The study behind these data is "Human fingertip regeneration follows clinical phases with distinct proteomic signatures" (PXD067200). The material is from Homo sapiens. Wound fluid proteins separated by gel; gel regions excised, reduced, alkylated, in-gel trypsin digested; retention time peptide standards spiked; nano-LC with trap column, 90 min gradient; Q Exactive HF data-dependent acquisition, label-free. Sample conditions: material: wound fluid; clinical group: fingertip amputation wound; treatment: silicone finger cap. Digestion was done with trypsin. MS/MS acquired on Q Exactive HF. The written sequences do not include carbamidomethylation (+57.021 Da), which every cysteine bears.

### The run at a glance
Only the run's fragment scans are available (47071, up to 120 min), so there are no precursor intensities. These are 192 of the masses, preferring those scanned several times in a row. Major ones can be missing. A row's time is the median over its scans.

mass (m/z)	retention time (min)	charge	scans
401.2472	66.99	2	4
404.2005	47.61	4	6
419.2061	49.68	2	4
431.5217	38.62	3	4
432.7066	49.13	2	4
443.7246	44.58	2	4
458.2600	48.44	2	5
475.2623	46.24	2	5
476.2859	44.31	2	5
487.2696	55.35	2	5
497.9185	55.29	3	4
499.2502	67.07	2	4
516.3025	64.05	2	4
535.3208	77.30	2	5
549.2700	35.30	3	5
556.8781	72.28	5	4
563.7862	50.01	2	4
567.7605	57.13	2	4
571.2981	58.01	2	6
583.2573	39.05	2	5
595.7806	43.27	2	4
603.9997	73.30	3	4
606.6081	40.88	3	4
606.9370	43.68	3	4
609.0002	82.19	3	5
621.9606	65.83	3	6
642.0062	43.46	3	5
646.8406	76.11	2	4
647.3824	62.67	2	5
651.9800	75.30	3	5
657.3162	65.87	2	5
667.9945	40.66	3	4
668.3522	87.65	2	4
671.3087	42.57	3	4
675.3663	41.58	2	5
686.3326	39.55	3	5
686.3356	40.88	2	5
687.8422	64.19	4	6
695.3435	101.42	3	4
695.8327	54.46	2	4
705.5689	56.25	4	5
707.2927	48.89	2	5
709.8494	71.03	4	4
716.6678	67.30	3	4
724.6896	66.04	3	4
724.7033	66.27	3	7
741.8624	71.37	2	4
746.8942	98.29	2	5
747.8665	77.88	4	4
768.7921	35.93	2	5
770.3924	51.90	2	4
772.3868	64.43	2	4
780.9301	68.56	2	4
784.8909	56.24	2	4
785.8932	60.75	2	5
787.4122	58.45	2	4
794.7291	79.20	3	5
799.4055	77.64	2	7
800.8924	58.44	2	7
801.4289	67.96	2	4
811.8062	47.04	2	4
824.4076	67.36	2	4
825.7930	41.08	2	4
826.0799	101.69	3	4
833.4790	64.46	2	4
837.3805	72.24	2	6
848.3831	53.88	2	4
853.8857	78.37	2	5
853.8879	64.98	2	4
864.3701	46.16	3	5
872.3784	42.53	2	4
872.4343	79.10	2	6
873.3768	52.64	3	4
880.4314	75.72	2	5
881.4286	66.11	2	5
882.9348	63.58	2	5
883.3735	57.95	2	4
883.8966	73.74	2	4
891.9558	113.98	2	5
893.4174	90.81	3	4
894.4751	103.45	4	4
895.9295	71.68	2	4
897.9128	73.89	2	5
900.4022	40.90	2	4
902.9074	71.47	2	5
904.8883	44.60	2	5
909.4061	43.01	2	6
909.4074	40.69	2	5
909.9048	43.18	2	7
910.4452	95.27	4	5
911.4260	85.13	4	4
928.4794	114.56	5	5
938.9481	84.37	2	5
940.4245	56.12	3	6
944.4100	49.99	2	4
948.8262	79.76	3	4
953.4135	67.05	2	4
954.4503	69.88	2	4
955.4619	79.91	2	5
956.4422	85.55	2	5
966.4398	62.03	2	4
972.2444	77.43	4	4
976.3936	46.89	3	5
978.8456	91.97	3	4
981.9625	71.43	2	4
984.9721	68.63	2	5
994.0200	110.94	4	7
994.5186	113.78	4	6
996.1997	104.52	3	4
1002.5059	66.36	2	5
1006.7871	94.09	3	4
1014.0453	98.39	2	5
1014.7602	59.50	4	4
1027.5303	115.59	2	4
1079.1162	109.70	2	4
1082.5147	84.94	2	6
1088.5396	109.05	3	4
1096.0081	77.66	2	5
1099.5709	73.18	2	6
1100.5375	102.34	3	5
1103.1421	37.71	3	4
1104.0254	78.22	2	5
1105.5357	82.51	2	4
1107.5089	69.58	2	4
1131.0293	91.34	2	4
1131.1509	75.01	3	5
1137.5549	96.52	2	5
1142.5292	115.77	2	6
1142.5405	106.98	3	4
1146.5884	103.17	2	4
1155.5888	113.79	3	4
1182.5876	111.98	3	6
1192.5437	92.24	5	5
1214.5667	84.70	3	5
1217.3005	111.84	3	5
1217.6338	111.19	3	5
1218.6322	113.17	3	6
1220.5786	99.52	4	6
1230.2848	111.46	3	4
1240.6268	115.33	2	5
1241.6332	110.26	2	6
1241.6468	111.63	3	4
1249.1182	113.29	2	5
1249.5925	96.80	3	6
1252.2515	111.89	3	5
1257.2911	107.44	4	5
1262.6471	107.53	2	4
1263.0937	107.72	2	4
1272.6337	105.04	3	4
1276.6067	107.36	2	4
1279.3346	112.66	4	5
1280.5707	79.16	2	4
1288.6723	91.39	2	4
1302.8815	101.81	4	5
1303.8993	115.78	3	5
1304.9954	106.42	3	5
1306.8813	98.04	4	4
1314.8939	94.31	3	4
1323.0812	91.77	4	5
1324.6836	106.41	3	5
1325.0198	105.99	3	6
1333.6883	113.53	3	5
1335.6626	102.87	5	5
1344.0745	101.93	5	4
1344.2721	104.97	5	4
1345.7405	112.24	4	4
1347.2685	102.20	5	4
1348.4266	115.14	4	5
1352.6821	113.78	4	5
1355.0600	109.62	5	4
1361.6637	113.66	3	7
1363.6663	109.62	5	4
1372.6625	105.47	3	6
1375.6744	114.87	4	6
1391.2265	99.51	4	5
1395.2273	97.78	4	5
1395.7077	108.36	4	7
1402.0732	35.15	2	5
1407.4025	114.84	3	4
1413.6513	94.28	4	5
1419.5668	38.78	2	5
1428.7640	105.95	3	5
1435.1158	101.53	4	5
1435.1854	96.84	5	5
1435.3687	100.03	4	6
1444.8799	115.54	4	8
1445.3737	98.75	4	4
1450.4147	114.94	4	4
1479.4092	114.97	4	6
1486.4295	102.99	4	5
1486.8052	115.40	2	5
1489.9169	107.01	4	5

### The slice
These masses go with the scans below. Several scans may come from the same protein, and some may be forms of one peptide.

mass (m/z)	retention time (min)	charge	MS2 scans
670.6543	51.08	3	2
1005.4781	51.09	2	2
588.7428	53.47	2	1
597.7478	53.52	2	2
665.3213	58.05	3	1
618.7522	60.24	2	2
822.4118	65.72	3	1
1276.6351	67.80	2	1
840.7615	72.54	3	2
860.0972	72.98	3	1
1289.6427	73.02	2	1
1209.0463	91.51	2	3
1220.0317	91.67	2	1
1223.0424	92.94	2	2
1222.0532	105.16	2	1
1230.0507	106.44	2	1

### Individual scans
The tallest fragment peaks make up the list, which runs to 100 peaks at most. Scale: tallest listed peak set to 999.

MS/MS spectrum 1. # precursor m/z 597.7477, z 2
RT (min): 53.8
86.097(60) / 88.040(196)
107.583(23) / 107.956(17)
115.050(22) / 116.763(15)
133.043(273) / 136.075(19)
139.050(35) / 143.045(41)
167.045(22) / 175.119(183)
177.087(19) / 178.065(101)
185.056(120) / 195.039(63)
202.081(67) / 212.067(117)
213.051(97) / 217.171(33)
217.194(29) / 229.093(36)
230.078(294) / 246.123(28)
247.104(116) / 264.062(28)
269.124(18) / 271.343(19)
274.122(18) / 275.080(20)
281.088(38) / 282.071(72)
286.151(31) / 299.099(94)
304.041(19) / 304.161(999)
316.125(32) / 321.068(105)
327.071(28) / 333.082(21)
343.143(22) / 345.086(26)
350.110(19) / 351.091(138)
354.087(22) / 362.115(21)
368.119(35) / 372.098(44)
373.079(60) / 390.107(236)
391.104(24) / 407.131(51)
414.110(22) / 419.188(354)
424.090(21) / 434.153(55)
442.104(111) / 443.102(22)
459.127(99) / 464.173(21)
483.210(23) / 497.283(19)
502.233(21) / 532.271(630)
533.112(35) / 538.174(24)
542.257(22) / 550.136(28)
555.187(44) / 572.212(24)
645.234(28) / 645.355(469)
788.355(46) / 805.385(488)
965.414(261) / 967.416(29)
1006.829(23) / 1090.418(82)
Plausible peptides:
  DNCCILDER | 99%
From: Fibrinogen gamma chain (FGG, P02679)
Peak assignments:
y1 +R	175.119
y2 +E	304.161
y3 +D	419.188
y4 +L	532.271
y5 +I	645.355
y6 +C	805.385
y7 +C	965.414
y7²⁺	483.210
b2 +DN	230.078
b3 +C	390.107
b4 +C	550.136
y2-H2O	286.151
y6-NH3	788.355
b2-H2O	212.067
b2-NH3	213.051
b3-H2O	372.098
b3-NH3	373.079
b4-NH3	533.112
a1	88.040
a2	202.081
a3	362.115
int. CI	274.122
int. NC	275.080
int. CC	321.068
int. CCI	434.153
int. CILD	502.233
imm L/I	86.097
imm C(cam)	133.043

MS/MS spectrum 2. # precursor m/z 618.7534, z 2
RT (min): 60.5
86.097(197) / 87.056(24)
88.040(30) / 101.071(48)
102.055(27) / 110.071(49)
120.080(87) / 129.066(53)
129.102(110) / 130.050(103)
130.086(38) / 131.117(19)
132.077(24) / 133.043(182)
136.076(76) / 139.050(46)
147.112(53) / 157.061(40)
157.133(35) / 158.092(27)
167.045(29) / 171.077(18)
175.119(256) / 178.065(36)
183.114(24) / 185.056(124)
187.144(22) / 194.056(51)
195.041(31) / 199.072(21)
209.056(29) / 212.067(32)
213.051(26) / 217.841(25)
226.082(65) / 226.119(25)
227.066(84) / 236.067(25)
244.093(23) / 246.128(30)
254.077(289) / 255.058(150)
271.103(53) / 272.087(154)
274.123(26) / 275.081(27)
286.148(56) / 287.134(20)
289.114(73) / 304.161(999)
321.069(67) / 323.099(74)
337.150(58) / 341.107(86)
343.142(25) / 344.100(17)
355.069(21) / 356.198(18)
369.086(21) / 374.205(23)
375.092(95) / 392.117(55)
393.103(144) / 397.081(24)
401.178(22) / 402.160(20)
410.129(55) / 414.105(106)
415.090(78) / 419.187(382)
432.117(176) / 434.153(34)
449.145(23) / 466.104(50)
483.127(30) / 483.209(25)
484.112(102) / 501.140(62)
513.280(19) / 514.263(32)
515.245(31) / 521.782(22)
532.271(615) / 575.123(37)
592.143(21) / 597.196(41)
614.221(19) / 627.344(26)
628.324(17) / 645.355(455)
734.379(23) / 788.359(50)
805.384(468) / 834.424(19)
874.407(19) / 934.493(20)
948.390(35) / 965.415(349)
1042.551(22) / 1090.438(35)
Against scan 1, the neutral mass is about 42.01 Da heavier. Shared peaks include scan 1's y1, y2, y3, y4, y5, y6, y7 and y7²⁺. Moved by the same mass: that scan's b2 to 272.087, b3 to 432.117, b4 to 592.143.
Plausible peptides:
  [Acetyl]-DNCCILDER | 75%
From: Fibrinogen gamma chain (FGG, P02679), if the peptide is right
Peak assignments:
y1 +R	175.119
y2 +E	304.161
y3 +D	419.187
y4 +L	532.271
y5 +I	645.355
y6 +C	805.384
y7 +C	965.415
y7²⁺	483.209
b2 +[Acetyl]-DN	272.087
b3 +C	432.117
b4 +C	592.143
y1-NH3	158.092
y2-H2O	286.148
y2-NH3	287.134
y3-H2O	401.178
y3-NH3	402.160
y4-H2O	514.263
y4-NH3	515.245
y5-H2O	627.344
y5-NH3	628.324
y6-NH3	788.359
y7-NH3	948.390
b2-H2O	254.077
b2-NH3	255.058
b3-H2O	414.105
b3-NH3	415.090
b4-NH3	575.123
a1	130.050
a2	244.093
int. CI-CO	246.128
int. CI	274.123
int. NC	275.081
int. CC	321.069
int. CCI	434.153
imm L/I	86.097
imm N	87.056
imm D	88.040
imm E	102.055
imm C(cam)	133.043

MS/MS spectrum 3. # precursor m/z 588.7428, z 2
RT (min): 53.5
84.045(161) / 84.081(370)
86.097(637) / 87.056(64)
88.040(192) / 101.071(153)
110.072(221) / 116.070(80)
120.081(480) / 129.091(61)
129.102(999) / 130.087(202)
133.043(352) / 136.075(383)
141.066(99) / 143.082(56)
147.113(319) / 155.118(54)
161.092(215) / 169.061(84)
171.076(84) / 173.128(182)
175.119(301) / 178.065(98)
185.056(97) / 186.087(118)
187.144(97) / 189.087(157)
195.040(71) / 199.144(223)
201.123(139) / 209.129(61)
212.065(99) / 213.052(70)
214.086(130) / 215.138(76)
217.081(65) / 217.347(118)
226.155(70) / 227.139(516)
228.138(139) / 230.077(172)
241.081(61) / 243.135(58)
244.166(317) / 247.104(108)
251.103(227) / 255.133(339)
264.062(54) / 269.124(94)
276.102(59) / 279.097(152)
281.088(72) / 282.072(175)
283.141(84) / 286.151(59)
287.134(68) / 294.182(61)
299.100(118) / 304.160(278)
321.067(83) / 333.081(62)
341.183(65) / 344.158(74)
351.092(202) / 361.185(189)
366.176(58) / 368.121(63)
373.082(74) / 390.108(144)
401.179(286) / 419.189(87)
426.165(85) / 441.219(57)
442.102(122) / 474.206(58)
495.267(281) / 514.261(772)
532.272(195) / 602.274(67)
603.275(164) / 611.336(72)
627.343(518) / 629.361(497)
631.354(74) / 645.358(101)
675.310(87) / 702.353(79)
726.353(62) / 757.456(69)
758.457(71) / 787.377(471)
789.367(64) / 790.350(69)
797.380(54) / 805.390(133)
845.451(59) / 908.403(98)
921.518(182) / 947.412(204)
Plausible peptides: unknown

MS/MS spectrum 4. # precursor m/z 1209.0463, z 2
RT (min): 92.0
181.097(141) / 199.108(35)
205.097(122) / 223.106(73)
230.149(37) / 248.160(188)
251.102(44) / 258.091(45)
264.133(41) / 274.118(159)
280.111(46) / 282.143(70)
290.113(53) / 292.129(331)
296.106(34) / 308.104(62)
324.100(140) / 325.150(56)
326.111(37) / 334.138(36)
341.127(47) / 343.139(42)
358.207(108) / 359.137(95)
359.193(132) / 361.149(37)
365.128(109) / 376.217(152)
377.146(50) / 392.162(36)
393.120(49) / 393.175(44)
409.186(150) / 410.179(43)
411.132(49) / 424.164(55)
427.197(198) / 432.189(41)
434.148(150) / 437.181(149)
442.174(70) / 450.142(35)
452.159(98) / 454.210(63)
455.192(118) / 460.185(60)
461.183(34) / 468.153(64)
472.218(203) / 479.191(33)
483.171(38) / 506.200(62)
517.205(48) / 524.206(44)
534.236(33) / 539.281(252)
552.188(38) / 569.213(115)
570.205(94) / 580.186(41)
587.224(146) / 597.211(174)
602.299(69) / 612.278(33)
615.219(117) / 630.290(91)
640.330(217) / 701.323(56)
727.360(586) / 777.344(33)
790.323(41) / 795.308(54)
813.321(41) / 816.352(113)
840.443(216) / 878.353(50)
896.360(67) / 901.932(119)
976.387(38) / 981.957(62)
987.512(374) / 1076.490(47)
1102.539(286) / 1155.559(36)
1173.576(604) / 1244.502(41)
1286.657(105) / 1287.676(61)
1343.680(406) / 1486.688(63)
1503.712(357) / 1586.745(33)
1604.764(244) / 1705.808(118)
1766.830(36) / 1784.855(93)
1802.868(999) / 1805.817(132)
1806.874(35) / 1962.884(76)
Plausible peptides:
  FGSYCPTTCGIADFLSTYQTK | 99%
From: Fibrinogen gamma chain (FGG, P02679)
Peak assignments:
y2 +TK	248.160
y3 +Q	376.217
y4 +Y	539.281
y5 +T	640.330
y6 +S	727.360
y7 +L	840.443
y8 +F	987.512
y9 +D	1102.539
y10 +A	1173.576
y11 +I	1286.657
y12 +G	1343.680
y13 +C	1503.712
y14 +T	1604.764
y15 +T	1705.808
y16 +P	1802.868
y16²⁺	901.932
y17 +C	1962.884
y17²⁺	981.957
b2 +FG	205.097
b3 +S	292.129
b4 +Y	455.192
b5 +C	615.219
b7 +PT	813.321
b11	1244.502
y2-H2O	230.149
y3-H2O	358.207
y3-NH3	359.193
y10-H2O	1155.559
y13-NH3	1486.688
y14-H2O	1586.745
y16-H2O	1784.855
b3-H2O	274.118
b4-H2O	437.181
b5-H2O	597.211
b7-H2O	795.308
b8-H2O	896.360
a3	264.133
a4	427.197
a5	587.224
int. PT-H2O	181.097
int. PT	199.108
int. SY-CO	223.106
int. SY	251.102
int. CP	258.091
int. YC-CO	296.106
int. YC	324.100
int. ADF	334.138
int. CPT-H2O	341.127
int. CPT	359.137
int. SYC-H2O	393.120
int. TYQ	393.175
int. SYC	411.132
int. TCGI	432.189
int. CPTT	460.185
int. GSYC	468.153
int. PTTCG	517.205
int. PTTCGI	630.290

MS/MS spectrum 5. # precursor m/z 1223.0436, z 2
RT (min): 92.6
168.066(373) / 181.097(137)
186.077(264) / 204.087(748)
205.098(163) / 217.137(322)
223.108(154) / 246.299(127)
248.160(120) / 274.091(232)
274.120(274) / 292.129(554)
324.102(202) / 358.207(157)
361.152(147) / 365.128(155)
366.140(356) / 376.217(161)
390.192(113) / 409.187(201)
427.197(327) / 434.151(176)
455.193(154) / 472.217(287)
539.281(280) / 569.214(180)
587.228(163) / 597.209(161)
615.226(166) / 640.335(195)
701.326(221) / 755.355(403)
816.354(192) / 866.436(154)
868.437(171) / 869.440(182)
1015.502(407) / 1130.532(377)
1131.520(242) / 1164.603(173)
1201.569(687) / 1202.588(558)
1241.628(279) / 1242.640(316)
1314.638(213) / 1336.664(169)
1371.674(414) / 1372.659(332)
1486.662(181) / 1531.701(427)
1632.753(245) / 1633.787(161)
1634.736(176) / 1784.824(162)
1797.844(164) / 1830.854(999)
Against scan 4, this peptide measures about 27.99 Da heavier. Recurring here: scan 4's b2, b3, b4, b5, y2, y3, y4 and y5. Shifted by that mass: scan 4's y6 to 755.355, y7 to 868.437, y8 to 1015.502, y9 to 1130.532, y10 to 1201.569.
Plausible peptides:
  FGSYCPTTCGIADFLS[Formyl]TYQTK | 85%
From: Fibrinogen gamma chain (FGG, P02679)
Peak assignments:
y2 +TK	248.160
y3 +Q	376.217
y4 +Y	539.281
y5 +T	640.335
y6 +S[Formyl]	755.355
y7 +L	868.437
y8 +F	1015.502
y9 +D	1130.532
y10 +A	1201.569
y12 +GI	1371.674
y13 +C	1531.701
y14 +T	1632.753
y16 +PT	1830.854
b2 +FG	205.098
b3 +S	292.129
b4 +Y	455.193
b5 +C	615.226
y3-H2O	358.207
b3-H2O	274.120
b5-H2O	597.209
a4	427.197
a5	587.228
int. YC	324.102
y7 M+1	869.440

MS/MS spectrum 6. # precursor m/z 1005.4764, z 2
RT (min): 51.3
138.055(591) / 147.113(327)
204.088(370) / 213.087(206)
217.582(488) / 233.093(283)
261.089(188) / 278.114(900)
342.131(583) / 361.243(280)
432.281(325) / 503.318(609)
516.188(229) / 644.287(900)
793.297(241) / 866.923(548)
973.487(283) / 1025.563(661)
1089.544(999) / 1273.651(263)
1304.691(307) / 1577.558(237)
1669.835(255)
Plausible peptides:
  YNPDESSKPNM[Oxidation]IDAATLK | 85%
From: Fibrinogen gamma chain (FGG, P02679)
Peak assignments:
y1 +K	147.113
y3 +TL	361.243
y4 +A	432.281
y5 +A	503.318
y12	1304.691
y16²⁺	866.923
b2 +YN	278.114
b7	793.297
y10-CH4SO	1025.563
b2-NH3	261.089
int. PD	213.087
int. PDE	342.131
int. PDESSK	644.287

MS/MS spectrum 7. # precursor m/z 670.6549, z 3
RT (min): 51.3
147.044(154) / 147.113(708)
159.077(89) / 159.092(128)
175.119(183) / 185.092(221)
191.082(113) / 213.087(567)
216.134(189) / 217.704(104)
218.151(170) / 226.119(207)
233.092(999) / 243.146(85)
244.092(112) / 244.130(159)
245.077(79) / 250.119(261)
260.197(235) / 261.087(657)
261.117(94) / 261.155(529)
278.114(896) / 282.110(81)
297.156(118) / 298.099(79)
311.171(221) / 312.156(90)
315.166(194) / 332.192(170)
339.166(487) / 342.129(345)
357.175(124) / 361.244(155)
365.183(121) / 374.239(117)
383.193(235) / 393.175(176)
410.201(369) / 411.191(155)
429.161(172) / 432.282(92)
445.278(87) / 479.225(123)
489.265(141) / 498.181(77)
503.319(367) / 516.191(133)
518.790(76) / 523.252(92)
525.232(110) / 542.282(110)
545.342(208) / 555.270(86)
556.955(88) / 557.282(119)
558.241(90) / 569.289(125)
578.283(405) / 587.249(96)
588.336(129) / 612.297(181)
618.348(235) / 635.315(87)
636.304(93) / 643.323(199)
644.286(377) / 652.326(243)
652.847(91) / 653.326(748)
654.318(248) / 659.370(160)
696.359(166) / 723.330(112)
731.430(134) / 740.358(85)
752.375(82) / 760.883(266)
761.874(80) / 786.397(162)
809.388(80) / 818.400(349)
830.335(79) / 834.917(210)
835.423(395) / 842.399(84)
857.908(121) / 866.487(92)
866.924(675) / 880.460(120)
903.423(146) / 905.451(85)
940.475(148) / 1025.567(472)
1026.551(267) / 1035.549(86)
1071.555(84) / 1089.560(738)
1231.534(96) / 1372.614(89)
The same neutral mass as scan 6, at another charge and at about the same time. Shared peaks include scan 6's b2, y1, y3, y4, y5 and y16²⁺.
Plausible peptides:
  YNPDESSKPNM[Oxidation]IDAATLK | 95%
From: Fibrinogen gamma chain (FGG, P02679)
Peak assignments:
y1 +K	147.113
y2 +L	260.197
y3 +T	361.244
y4 +A	432.282
y5 +A	503.319
y6 +D	618.348
y7 +I	731.430
y10 +PNM[Oxidation]	1089.560
y12²⁺ +SK	652.847
y13²⁺ +S	696.359
y14²⁺ +E	760.883
y15²⁺ +D	818.400
y16²⁺ +P	866.924
y16³⁺	578.283
b2 +YN	278.114
y10-CH4SO	1025.567
y10-H2O	1071.555
y14-NH3²⁺	752.375
y15-CH4SO²⁺	786.397
y15-H2O²⁺	809.388
b2-NH3	261.087
b10-NH3²⁺	558.241
a2	250.119
int. AAT-H2O	226.119
int. AAT	244.130
int. PDE	342.129
int. PDES	429.161
int. PDESS	516.191
int. PNM[Oxidation]ID	587.249
int. PDESSK	644.286

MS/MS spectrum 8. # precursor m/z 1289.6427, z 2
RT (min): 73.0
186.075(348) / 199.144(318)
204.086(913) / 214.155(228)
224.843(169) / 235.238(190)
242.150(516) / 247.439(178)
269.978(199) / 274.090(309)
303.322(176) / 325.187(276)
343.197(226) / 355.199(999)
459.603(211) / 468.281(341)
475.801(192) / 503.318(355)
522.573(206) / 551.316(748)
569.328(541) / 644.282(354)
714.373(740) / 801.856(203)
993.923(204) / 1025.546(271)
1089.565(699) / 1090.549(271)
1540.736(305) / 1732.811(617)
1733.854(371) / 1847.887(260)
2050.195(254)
Plausible peptides:
  [Acetyl]-AIQLTYNPDESSKPNM[Oxidation]IDAATLK | 40%
From: Fibrinogen gamma chain (FGG, P02679), if the peptide is right
Peak assignments:
y5	503.318
y10	1089.565
y16	1732.811
b3 +[Acetyl]-AIQ	355.199
b4 +L	468.281
b5 +T	569.328
b5-H2O	551.316
b6-H2O	714.373
a2	199.144
int. IQ-CO	214.155
int. IQ	242.150
int. QLT-H2O	325.187
int. QLT	343.197

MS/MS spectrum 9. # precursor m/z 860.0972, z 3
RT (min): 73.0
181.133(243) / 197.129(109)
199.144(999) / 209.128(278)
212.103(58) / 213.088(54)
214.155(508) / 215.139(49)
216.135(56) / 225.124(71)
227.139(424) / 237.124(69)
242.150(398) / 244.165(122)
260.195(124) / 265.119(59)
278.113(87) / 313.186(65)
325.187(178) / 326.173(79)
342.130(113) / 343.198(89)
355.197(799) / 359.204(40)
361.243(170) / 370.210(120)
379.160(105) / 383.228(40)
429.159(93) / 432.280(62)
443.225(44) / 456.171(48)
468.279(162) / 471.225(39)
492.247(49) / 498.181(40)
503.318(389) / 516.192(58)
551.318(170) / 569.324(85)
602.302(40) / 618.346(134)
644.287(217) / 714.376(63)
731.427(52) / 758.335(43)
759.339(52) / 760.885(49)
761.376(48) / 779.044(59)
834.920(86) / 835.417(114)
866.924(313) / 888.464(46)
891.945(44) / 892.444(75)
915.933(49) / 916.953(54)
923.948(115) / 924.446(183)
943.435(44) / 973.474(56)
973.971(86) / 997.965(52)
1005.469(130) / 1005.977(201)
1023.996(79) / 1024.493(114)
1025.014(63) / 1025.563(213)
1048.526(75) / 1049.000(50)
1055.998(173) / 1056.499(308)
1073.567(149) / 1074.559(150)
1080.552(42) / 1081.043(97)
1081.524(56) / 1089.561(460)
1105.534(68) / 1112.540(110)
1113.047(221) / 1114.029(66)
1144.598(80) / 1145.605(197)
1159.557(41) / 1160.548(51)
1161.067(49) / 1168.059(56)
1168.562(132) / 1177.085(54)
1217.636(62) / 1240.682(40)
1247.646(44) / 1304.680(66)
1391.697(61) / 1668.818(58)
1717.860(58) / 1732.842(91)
Compared with scan 7, this peptide measures about 568.33 Da heavier. Shared peaks include that scan's y3, y4, y5, y6, y7, y10, y14²⁺ and y16²⁺.
Plausible peptides:
  [Acetyl]-AIQLTYNPDESSKPNM[Oxidation]IDAATLK | 85%
From: Fibrinogen gamma chain (FGG, P02679)
Peak assignments:
y2 +LK	260.195
y3 +T	361.243
y4 +A	432.280
y5 +A	503.318
y6 +D	618.346
y7 +I	731.427
y10 +PNM[Oxidation]	1089.561
y11 +K	1217.636
y12 +S	1304.680
y13 +S	1391.697
y14²⁺ +E	760.885
y16 +PD	1732.842
y16²⁺	866.924
y17²⁺ +N	923.948
y18²⁺ +Y	1005.469
y19²⁺ +T	1055.998
y20²⁺ +L	1112.540
b2 +[Acetyl]-AI	227.139
b3 +Q	355.197
b4 +L	468.279
b5 +T	569.324
y10-CH4SO	1025.563
y12-CH4SO	1240.682
y16-CH4SO²⁺	834.920
y17-CH4SO²⁺	891.945
y18-CH4SO²⁺	973.474
y19-CH4SO²⁺	1023.996
y21-NH3²⁺	1168.059
b2-H2O	209.128
b5-H2O	551.318
b6-H2O	714.376
a2	199.144
int. LT-H2O	197.129
int. NP	212.103
int. PD	213.088
int. IQ-CO	214.155
int. LT	215.139
int. SK	216.135
int. TY-CO	237.124
int. IQ	242.150
int. TY	265.119
int. YN	278.113
int. SKP	313.186
int. QLT-H2O	325.187
int. PDE	342.130
int. QLT	343.198
int. TYN	379.160
int. PDES	429.159
int. NPDE	456.171
int. LTYN	492.247
int. PDESS	516.192
int. PDESSK	644.287
y16-CH4SO²⁺ M+1	835.417
y17-CH4SO²⁺ M+1	892.444
y17²⁺ M+1	924.446
y18-CH4SO²⁺ M+1	973.971
y18²⁺ M+1	1005.977
y19-CH4SO²⁺ M+1	1024.493
y19²⁺ M+1	1056.499
y20²⁺ M+1	1113.047
y21-NH3²⁺ M+1	1168.562

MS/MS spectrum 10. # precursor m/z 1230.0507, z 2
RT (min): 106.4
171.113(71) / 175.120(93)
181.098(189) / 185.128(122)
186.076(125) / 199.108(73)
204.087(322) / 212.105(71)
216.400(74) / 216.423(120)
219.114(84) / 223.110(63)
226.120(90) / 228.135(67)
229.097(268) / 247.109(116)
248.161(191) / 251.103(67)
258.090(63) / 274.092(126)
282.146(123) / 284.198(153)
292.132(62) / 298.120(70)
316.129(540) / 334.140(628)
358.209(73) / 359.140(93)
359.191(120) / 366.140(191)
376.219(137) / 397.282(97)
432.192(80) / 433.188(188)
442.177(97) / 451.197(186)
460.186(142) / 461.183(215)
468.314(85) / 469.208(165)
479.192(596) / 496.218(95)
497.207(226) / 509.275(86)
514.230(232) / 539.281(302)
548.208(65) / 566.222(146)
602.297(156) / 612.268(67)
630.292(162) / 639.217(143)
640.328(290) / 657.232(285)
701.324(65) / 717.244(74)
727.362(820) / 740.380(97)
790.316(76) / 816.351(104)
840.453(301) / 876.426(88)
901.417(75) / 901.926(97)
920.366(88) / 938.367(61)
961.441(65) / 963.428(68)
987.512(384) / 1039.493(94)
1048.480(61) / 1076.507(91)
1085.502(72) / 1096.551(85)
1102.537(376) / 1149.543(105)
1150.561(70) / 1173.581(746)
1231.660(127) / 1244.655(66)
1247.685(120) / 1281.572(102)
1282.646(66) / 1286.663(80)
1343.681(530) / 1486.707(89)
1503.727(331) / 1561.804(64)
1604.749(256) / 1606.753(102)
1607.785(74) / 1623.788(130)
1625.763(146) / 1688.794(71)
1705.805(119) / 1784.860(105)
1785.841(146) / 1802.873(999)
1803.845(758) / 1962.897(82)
Against scan 4, this peptide measures about 42.01 Da heavier. Shared peaks include scan 4's y11, y12, y13, y14, y15, y16, y16²⁺ and y17. Shifted by that mass: that scan's b2 to 247.109, b3 to 334.140, b4 to 497.207, b5 to 657.232.
Plausible peptides:
  [Acetyl]-FGSYCPTTCGIADFLSTYQTK | 85%
From: Fibrinogen gamma chain (FGG, P02679)
Peak assignments:
y2 +TK	248.161
y3 +Q	376.219
y4 +Y	539.281
y5 +T	640.328
y6 +S	727.362
y7 +L	840.453
y8 +F	987.512
y9 +D	1102.537
y10 +A	1173.581
y11 +I	1286.663
y12 +G	1343.681
y13 +C	1503.727
y14 +T	1604.749
y15 +T	1705.805
y16 +P	1802.873
y16²⁺	901.926
y17 +C	1962.897
b2 +[Acetyl]-FG	247.109
b3 +S	334.140
b4 +Y	497.207
b5 +C	657.232
y3-H2O	358.209
y3-NH3	359.191
y9-NH3	1085.502
y13-NH3	1486.707
y15-NH3	1688.794
y16-H2O	1784.860
y16-NH3	1785.841
b2-H2O	229.097
b3-H2O	316.129
b4-H2O	479.192
b5-H2O	639.217
b8-H2O	938.367
a2	219.114
a4	469.208
int. GI	171.113
int. PT-H2O	181.098
int. IA	185.128
int. PT	199.108
int. SY-CO	223.110
int. SY	251.103
int. CP	258.090
int. CPT	359.140
int. TCGI	432.192
int. CPTT	460.186
int. PTTCGI	630.292

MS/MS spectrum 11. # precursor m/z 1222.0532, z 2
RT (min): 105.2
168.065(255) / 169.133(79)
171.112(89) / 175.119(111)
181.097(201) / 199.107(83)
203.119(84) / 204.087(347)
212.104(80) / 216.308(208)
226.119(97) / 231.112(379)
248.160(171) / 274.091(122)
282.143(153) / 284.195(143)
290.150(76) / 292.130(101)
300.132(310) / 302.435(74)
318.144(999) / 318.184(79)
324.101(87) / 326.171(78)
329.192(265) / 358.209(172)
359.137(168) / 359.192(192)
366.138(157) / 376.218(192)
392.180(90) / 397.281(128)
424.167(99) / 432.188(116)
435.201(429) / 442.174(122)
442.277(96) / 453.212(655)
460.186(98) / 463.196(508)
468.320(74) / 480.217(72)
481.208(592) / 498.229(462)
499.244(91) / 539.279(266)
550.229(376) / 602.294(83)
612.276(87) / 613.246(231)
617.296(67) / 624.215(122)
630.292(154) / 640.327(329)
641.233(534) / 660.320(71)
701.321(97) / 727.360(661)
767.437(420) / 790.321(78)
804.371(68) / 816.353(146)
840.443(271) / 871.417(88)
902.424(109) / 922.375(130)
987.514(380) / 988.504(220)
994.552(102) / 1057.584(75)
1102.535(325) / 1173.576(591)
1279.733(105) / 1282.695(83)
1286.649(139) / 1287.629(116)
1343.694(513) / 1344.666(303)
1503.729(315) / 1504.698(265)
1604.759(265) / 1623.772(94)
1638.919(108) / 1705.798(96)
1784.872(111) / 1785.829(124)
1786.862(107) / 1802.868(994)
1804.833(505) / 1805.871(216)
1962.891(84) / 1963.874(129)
Against scan 4, the neutral mass is about 26.01 Da heavier. The peaks in common include scan 4's y10, y11, y12, y13, y14, y15, y16 and y17. Moved by the same mass: that scan's b2 to 231.112, b3 to 318.144, b4 to 481.208, b5 to 641.233.
Plausible peptides:
  [Delta:H(2)C(2)]-FGSYCPTTCGIADFLSTYQTK | 90%
From: Fibrinogen gamma chain (FGG, P02679)
Peak assignments:
y2 +TK	248.160
y3 +Q	376.218
y4 +Y	539.279
y5 +T	640.327
y6 +S	727.360
y7 +L	840.443
y8 +F	987.514
y9 +D	1102.535
y10 +A	1173.576
y11 +I	1286.649
y12 +G	1343.694
y13 +C	1503.729
y14 +T	1604.759
y15 +T	1705.798
y16 +P	1802.868
y17 +C	1962.891
b2 +[Delta:H(2)C(2)]-FG	231.112
b3 +S	318.144
b4 +Y	481.208
b5 +C	641.233
y3-H2O	358.209
y3-NH3	359.192
y16-H2O	1784.872
y16-NH3	1785.829
b3-H2O	300.132
b4-H2O	463.196
b8-H2O	922.375
a2	203.119
a3	290.150
a4	453.212
a5	613.246
int. GI	171.112
int. PT-H2O	181.097
int. PT	199.107
int. YQ	292.130
int. YC	324.101
int. CPT	359.137
int. TCGI	432.188
int. CPTT	460.186
int. PTTCGI	630.292

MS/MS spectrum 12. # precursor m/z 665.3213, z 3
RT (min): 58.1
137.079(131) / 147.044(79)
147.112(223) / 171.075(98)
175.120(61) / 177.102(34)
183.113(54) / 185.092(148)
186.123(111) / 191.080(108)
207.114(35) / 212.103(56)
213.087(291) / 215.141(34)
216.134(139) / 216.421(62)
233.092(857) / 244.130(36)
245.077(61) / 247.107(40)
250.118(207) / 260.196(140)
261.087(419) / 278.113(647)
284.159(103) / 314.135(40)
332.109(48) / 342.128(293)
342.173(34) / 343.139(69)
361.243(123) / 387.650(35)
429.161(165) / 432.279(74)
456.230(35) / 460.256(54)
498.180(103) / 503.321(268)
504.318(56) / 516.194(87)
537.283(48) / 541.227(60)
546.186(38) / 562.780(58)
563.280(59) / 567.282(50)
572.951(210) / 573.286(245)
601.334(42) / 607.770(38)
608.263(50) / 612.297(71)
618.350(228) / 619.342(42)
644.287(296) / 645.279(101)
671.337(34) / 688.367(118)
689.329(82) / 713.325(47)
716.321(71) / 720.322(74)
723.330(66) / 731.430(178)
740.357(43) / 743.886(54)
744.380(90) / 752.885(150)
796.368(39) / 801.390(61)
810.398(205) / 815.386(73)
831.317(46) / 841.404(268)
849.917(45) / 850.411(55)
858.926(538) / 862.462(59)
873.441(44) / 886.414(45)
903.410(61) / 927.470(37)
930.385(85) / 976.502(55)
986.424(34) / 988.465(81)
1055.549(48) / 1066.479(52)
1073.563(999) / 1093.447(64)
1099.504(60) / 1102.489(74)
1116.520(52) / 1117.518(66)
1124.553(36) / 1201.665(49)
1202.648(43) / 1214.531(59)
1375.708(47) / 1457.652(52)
Compared with scan 6, this peptide measures about 16.00 Da lighter. Recurring here: that scan's b2, y1, y3, y4 and y5. Shifted by that mass, divided by the ion's charge: scan 6's y16²⁺ to 858.926.
Plausible peptides:
  YNPDESSKPNMIDAATLK | 99%
From: Fibrinogen gamma chain (FGG, P02679)
Peak assignments:
y1 +K	147.112
y2 +L	260.196
y3 +T	361.243
y4 +A	432.279
y5 +A	503.321
y6 +D	618.350
y7 +I	731.430
y8 +M	862.462
y9 +N	976.502
y10 +P	1073.563
y10²⁺	537.283
y11 +K	1201.665
y11²⁺	601.334
y13 +SS	1375.708
y13²⁺	688.367
y14²⁺ +E	752.885
y15²⁺ +D	810.398
y16²⁺ +P	858.926
y16³⁺	572.951
b2 +YN	278.113
y10-H2O	1055.549
y14-H2O²⁺	743.886
y14-NH3²⁺	744.380
y15-H2O²⁺	801.390
y16-H2O²⁺	849.917
y16-NH3²⁺	850.411
b2-NH3	261.087
a2	250.118
int. PD-CO	185.092
int. NP	212.103
int. PD	213.087
int. SK	216.134
int. AAT	244.130
int. DE	245.077
int. DES	332.109
int. PDE	342.128
int. PDES	429.161
int. PNMI	456.230
int. PDESS	516.194
int. PDESSK	644.287
y16³⁺ M+1	573.286

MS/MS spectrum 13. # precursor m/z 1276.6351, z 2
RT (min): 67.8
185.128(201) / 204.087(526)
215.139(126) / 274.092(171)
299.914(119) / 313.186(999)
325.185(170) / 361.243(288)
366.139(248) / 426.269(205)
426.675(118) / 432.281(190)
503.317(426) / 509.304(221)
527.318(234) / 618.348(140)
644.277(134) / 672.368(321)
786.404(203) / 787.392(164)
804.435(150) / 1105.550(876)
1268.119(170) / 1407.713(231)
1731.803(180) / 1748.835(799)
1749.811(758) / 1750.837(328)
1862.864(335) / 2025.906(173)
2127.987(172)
Against scan 9, the neutral mass is about 26.01 Da lighter. Recurring here: that scan's y3, y4, y5 and y6.
Plausible peptides:
  AIQLTYNPDESSKP[Oxidation]NM[Oxidation]IDAATLK | 70%
From: Fibrinogen gamma chain (FGG, P02679), if the peptide is right
Peak assignments:
y3 +TLK	361.243
y4 +A	432.281
y5 +A	503.317
y6 +D	618.348
y10	1105.550
y13 +SSK	1407.713
y16 +PDE	1748.835
y17 +N	1862.864
b2 +AI	185.128
b3 +Q	313.186
b4 +L	426.269
b5 +T	527.318
y16-NH3	1731.803
b5-H2O	509.304
b6-H2O	672.368
b7-NH3	787.392
precursor-NH3²⁺	1268.119
int. LT	215.139

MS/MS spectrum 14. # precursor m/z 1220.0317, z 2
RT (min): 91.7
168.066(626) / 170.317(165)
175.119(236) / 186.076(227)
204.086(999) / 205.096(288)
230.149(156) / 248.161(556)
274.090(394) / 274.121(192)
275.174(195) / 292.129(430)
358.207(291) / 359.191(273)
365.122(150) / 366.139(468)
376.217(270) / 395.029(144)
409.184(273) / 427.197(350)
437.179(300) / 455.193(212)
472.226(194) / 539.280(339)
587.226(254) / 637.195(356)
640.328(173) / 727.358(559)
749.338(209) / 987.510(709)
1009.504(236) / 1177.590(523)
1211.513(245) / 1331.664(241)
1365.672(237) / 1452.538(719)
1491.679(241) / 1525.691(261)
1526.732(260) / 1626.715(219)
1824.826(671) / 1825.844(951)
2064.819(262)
Relative to scan 4, this peptide measures about 21.97 Da heavier. The peaks in common include that scan's b3, b4, y2, y3, y4, y5, y6 and y8. Shifted by that mass: that scan's y12 to 1365.672, y13 to 1525.691, y14 to 1626.715, y16 to 1824.826.
Plausible peptides:
  FGSYCPTTCGIADFLSTYQTK with a sodium ion in place of a proton (+21.982 Da) (unlocalised) | 90%
From: Fibrinogen gamma chain (FGG, P02679)
Peak assignments:
y2 +TK	248.161
y3 +Q	376.217
y4 +Y	539.280
y5 +T	640.328
y6 +S	727.358
y8 +FL	987.510
y12	1365.672
y13 +C	1525.691
y14 +T	1626.715
y16 +PT	1824.826
b2 +FG	205.096
b3 +S	292.129
b4 +Y	455.193
b13	1452.538
y2-H2O	230.149
y3-H2O	358.207
y3-NH3	359.191
b3-H2O	274.121
b4-H2O	437.179
a4	427.197
precursor-NH3²⁺	1211.513
y16 M+1	1825.844

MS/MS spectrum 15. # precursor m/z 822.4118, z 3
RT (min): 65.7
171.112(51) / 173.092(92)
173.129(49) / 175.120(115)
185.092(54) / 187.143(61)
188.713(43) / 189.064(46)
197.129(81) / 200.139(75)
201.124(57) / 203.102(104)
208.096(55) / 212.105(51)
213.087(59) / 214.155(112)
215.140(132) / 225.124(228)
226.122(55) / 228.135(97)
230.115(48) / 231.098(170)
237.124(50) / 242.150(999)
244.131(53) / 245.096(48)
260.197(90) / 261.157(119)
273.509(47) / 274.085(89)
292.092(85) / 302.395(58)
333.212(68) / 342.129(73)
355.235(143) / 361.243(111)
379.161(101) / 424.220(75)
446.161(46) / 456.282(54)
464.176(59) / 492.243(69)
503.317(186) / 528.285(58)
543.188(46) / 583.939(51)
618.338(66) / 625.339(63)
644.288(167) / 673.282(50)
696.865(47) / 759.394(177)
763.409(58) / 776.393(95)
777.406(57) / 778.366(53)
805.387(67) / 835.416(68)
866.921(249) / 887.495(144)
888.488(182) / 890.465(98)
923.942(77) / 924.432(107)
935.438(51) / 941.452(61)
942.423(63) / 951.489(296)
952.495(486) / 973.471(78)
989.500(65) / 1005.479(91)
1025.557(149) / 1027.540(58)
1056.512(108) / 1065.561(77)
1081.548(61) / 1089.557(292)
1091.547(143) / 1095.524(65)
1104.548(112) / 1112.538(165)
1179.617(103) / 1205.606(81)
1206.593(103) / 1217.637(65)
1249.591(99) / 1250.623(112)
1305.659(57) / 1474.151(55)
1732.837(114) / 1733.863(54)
Relative to scan 7, this peptide measures about 455.27 Da heavier. Recurring here: that scan's y2, y3, y5, y6, y10 and y16²⁺.
Plausible peptides:
  IQLTYNPDESSKPNM[Oxidation]IDAATLK | 95%
From: Fibrinogen gamma chain (FGG, P02679)
Peak assignments:
y2 +LK	260.197
y3 +T	361.243
y5 +AA	503.317
y6 +D	618.338
y10	1089.557
y11 +K	1217.637
y16	1732.837
y16²⁺	866.921
y17²⁺ +N	923.942
y18²⁺ +Y	1005.479
y20²⁺ +LT	1112.538
b2 +IQ	242.150
b3 +L	355.235
b4 +T	456.282
b16²⁺	924.432
y10-CH4SO	1025.557
y18-CH4SO²⁺	973.471
b2-NH3	225.124
b9-H2O	1056.512
a2	214.155
int. PDE	342.129
int. TYN	379.161
int. LTYN	492.243
int. PDESSK	644.288

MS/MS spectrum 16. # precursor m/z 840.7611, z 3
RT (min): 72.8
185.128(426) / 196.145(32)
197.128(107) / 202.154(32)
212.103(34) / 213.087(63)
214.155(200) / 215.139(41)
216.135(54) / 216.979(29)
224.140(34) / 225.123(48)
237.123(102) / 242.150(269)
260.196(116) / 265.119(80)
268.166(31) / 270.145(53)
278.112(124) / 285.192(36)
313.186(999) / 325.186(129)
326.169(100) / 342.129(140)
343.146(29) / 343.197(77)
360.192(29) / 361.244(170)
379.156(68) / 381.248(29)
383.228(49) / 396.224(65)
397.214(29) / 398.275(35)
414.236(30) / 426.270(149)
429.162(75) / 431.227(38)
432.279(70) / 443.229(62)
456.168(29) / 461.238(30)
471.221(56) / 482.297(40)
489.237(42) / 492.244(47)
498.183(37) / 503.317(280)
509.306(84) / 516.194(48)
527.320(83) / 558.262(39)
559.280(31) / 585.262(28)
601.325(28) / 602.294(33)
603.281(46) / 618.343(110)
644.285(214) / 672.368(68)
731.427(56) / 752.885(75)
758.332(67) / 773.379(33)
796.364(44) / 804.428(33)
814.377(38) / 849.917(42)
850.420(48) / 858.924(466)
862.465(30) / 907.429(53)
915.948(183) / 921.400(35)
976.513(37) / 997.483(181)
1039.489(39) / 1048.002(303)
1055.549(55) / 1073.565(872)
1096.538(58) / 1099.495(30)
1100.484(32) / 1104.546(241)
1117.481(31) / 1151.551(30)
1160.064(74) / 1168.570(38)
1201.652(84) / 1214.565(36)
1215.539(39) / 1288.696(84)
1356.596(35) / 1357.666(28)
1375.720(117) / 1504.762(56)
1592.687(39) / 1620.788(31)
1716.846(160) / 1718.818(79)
Compared with scan 12, the neutral mass is about 526.32 Da heavier. The peaks in common include scan 12's y8, y9, y10, y11, y11²⁺, y13, y14²⁺ and y16²⁺. Shifted by that mass: scan 12's b2 to 804.428 (b7 here).
Plausible peptides:
  AIQLTYNPDESSKPNMIDAATLK | 99%
From: Fibrinogen gamma chain (FGG, P02679)
Peak assignments:
y2 +LK	260.196
y3 +T	361.244
y4 +A	432.279
y5 +A	503.317
y6 +D	618.343
y7 +I	731.427
y8 +M	862.465
y9 +N	976.513
y10 +P	1073.565
y11 +K	1201.652
y11²⁺	601.325
y12 +S	1288.696
y13 +S	1375.720
y14 +E	1504.762
y14²⁺	752.885
y16 +PD	1716.846
y16²⁺	858.924
y17²⁺ +N	915.948
y18²⁺ +Y	997.483
y19²⁺ +T	1048.002
y20²⁺ +L	1104.546
y21²⁺ +Q	1168.570
b2 +AI	185.128
b3 +Q	313.186
b4 +L	426.270
b5 +T	527.320
b7 +YN	804.428
y10-H2O	1055.549
y16-H2O²⁺	849.917
y16-NH3²⁺	850.420
y17-NH3²⁺	907.429
y19-NH3²⁺	1039.489
y21-NH3²⁺	1160.064
b5-H2O	509.306
b6-H2O	672.368
b11-H2O	1214.565
b11-NH3	1215.539
a3	285.192
a4	398.275
int. LT-H2O	197.128
int. NP	212.103
int. PD	213.087
int. IQ-CO	214.155
int. LT	215.139
int. SK	216.135
int. TY-CO	237.123
int. IQ	242.150
int. TY	265.119
int. YN	278.112
int. QLT-H2O	325.186
int. PDE	342.129
int. QLT	343.197
int. PDES	429.162
int. NPDE	456.168
int. LTYN	492.244
int. PDESS	516.194
int. PDESSK	644.285

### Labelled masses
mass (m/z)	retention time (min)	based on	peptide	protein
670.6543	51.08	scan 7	YNPDESSKPNM[Oxidation]IDAATLK	FGG
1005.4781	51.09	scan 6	YNPDESSKPNM[Oxidation]IDAATLK	FGG
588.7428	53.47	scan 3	not assigned	-
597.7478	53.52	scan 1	DNCCILDER	FGG
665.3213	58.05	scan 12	YNPDESSKPNMIDAATLK	FGG
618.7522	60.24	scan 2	[Acetyl]-DNCCILDER (uncertain)	FGG, if the peptide is right
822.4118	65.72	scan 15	IQLTYNPDESSKPNM[Oxidation]IDAATLK	FGG
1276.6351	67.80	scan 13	AIQLTYNPDESSKP[Oxidation]NM[Oxidation]IDAATLK (uncertain)	FGG, if the peptide is right
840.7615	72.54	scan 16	AIQLTYNPDESSKPNMIDAATLK	FGG
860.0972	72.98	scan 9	[Acetyl]-AIQLTYNPDESSKPNM[Oxidation]IDAATLK	FGG
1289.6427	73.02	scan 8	[Acetyl]-AIQLTYNPDESSKPNM[Oxidation]IDAATLK (only a guess)	FGG, if the peptide is right
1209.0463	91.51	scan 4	FGSYCPTTCGIADFLSTYQTK	FGG
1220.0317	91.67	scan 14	FGSYCPTTCGIADFLSTYQTK and a sodium ion in place of a proton (+21.982 Da), position not fixed by the fragments	FGG
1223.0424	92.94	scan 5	FGSYCPTTCGIADFLS[Formyl]TYQTK	FGG
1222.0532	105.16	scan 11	[Delta:H(2)C(2)]-FGSYCPTTCGIADFLSTYQTK	FGG
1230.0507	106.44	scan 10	[Acetyl]-FGSYCPTTCGIADFLSTYQTK	FGG

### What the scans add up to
- Scans 1, 4, 5, 6, 7, 9, 10, 11, 12, 14, 15 and 16: 5 peptides of Fibrinogen gamma chain (FGG, P02679). These scans cover residues 32-61 and 89-111 of its 453 residues. Scans 2, 8 and 13 may belong here too.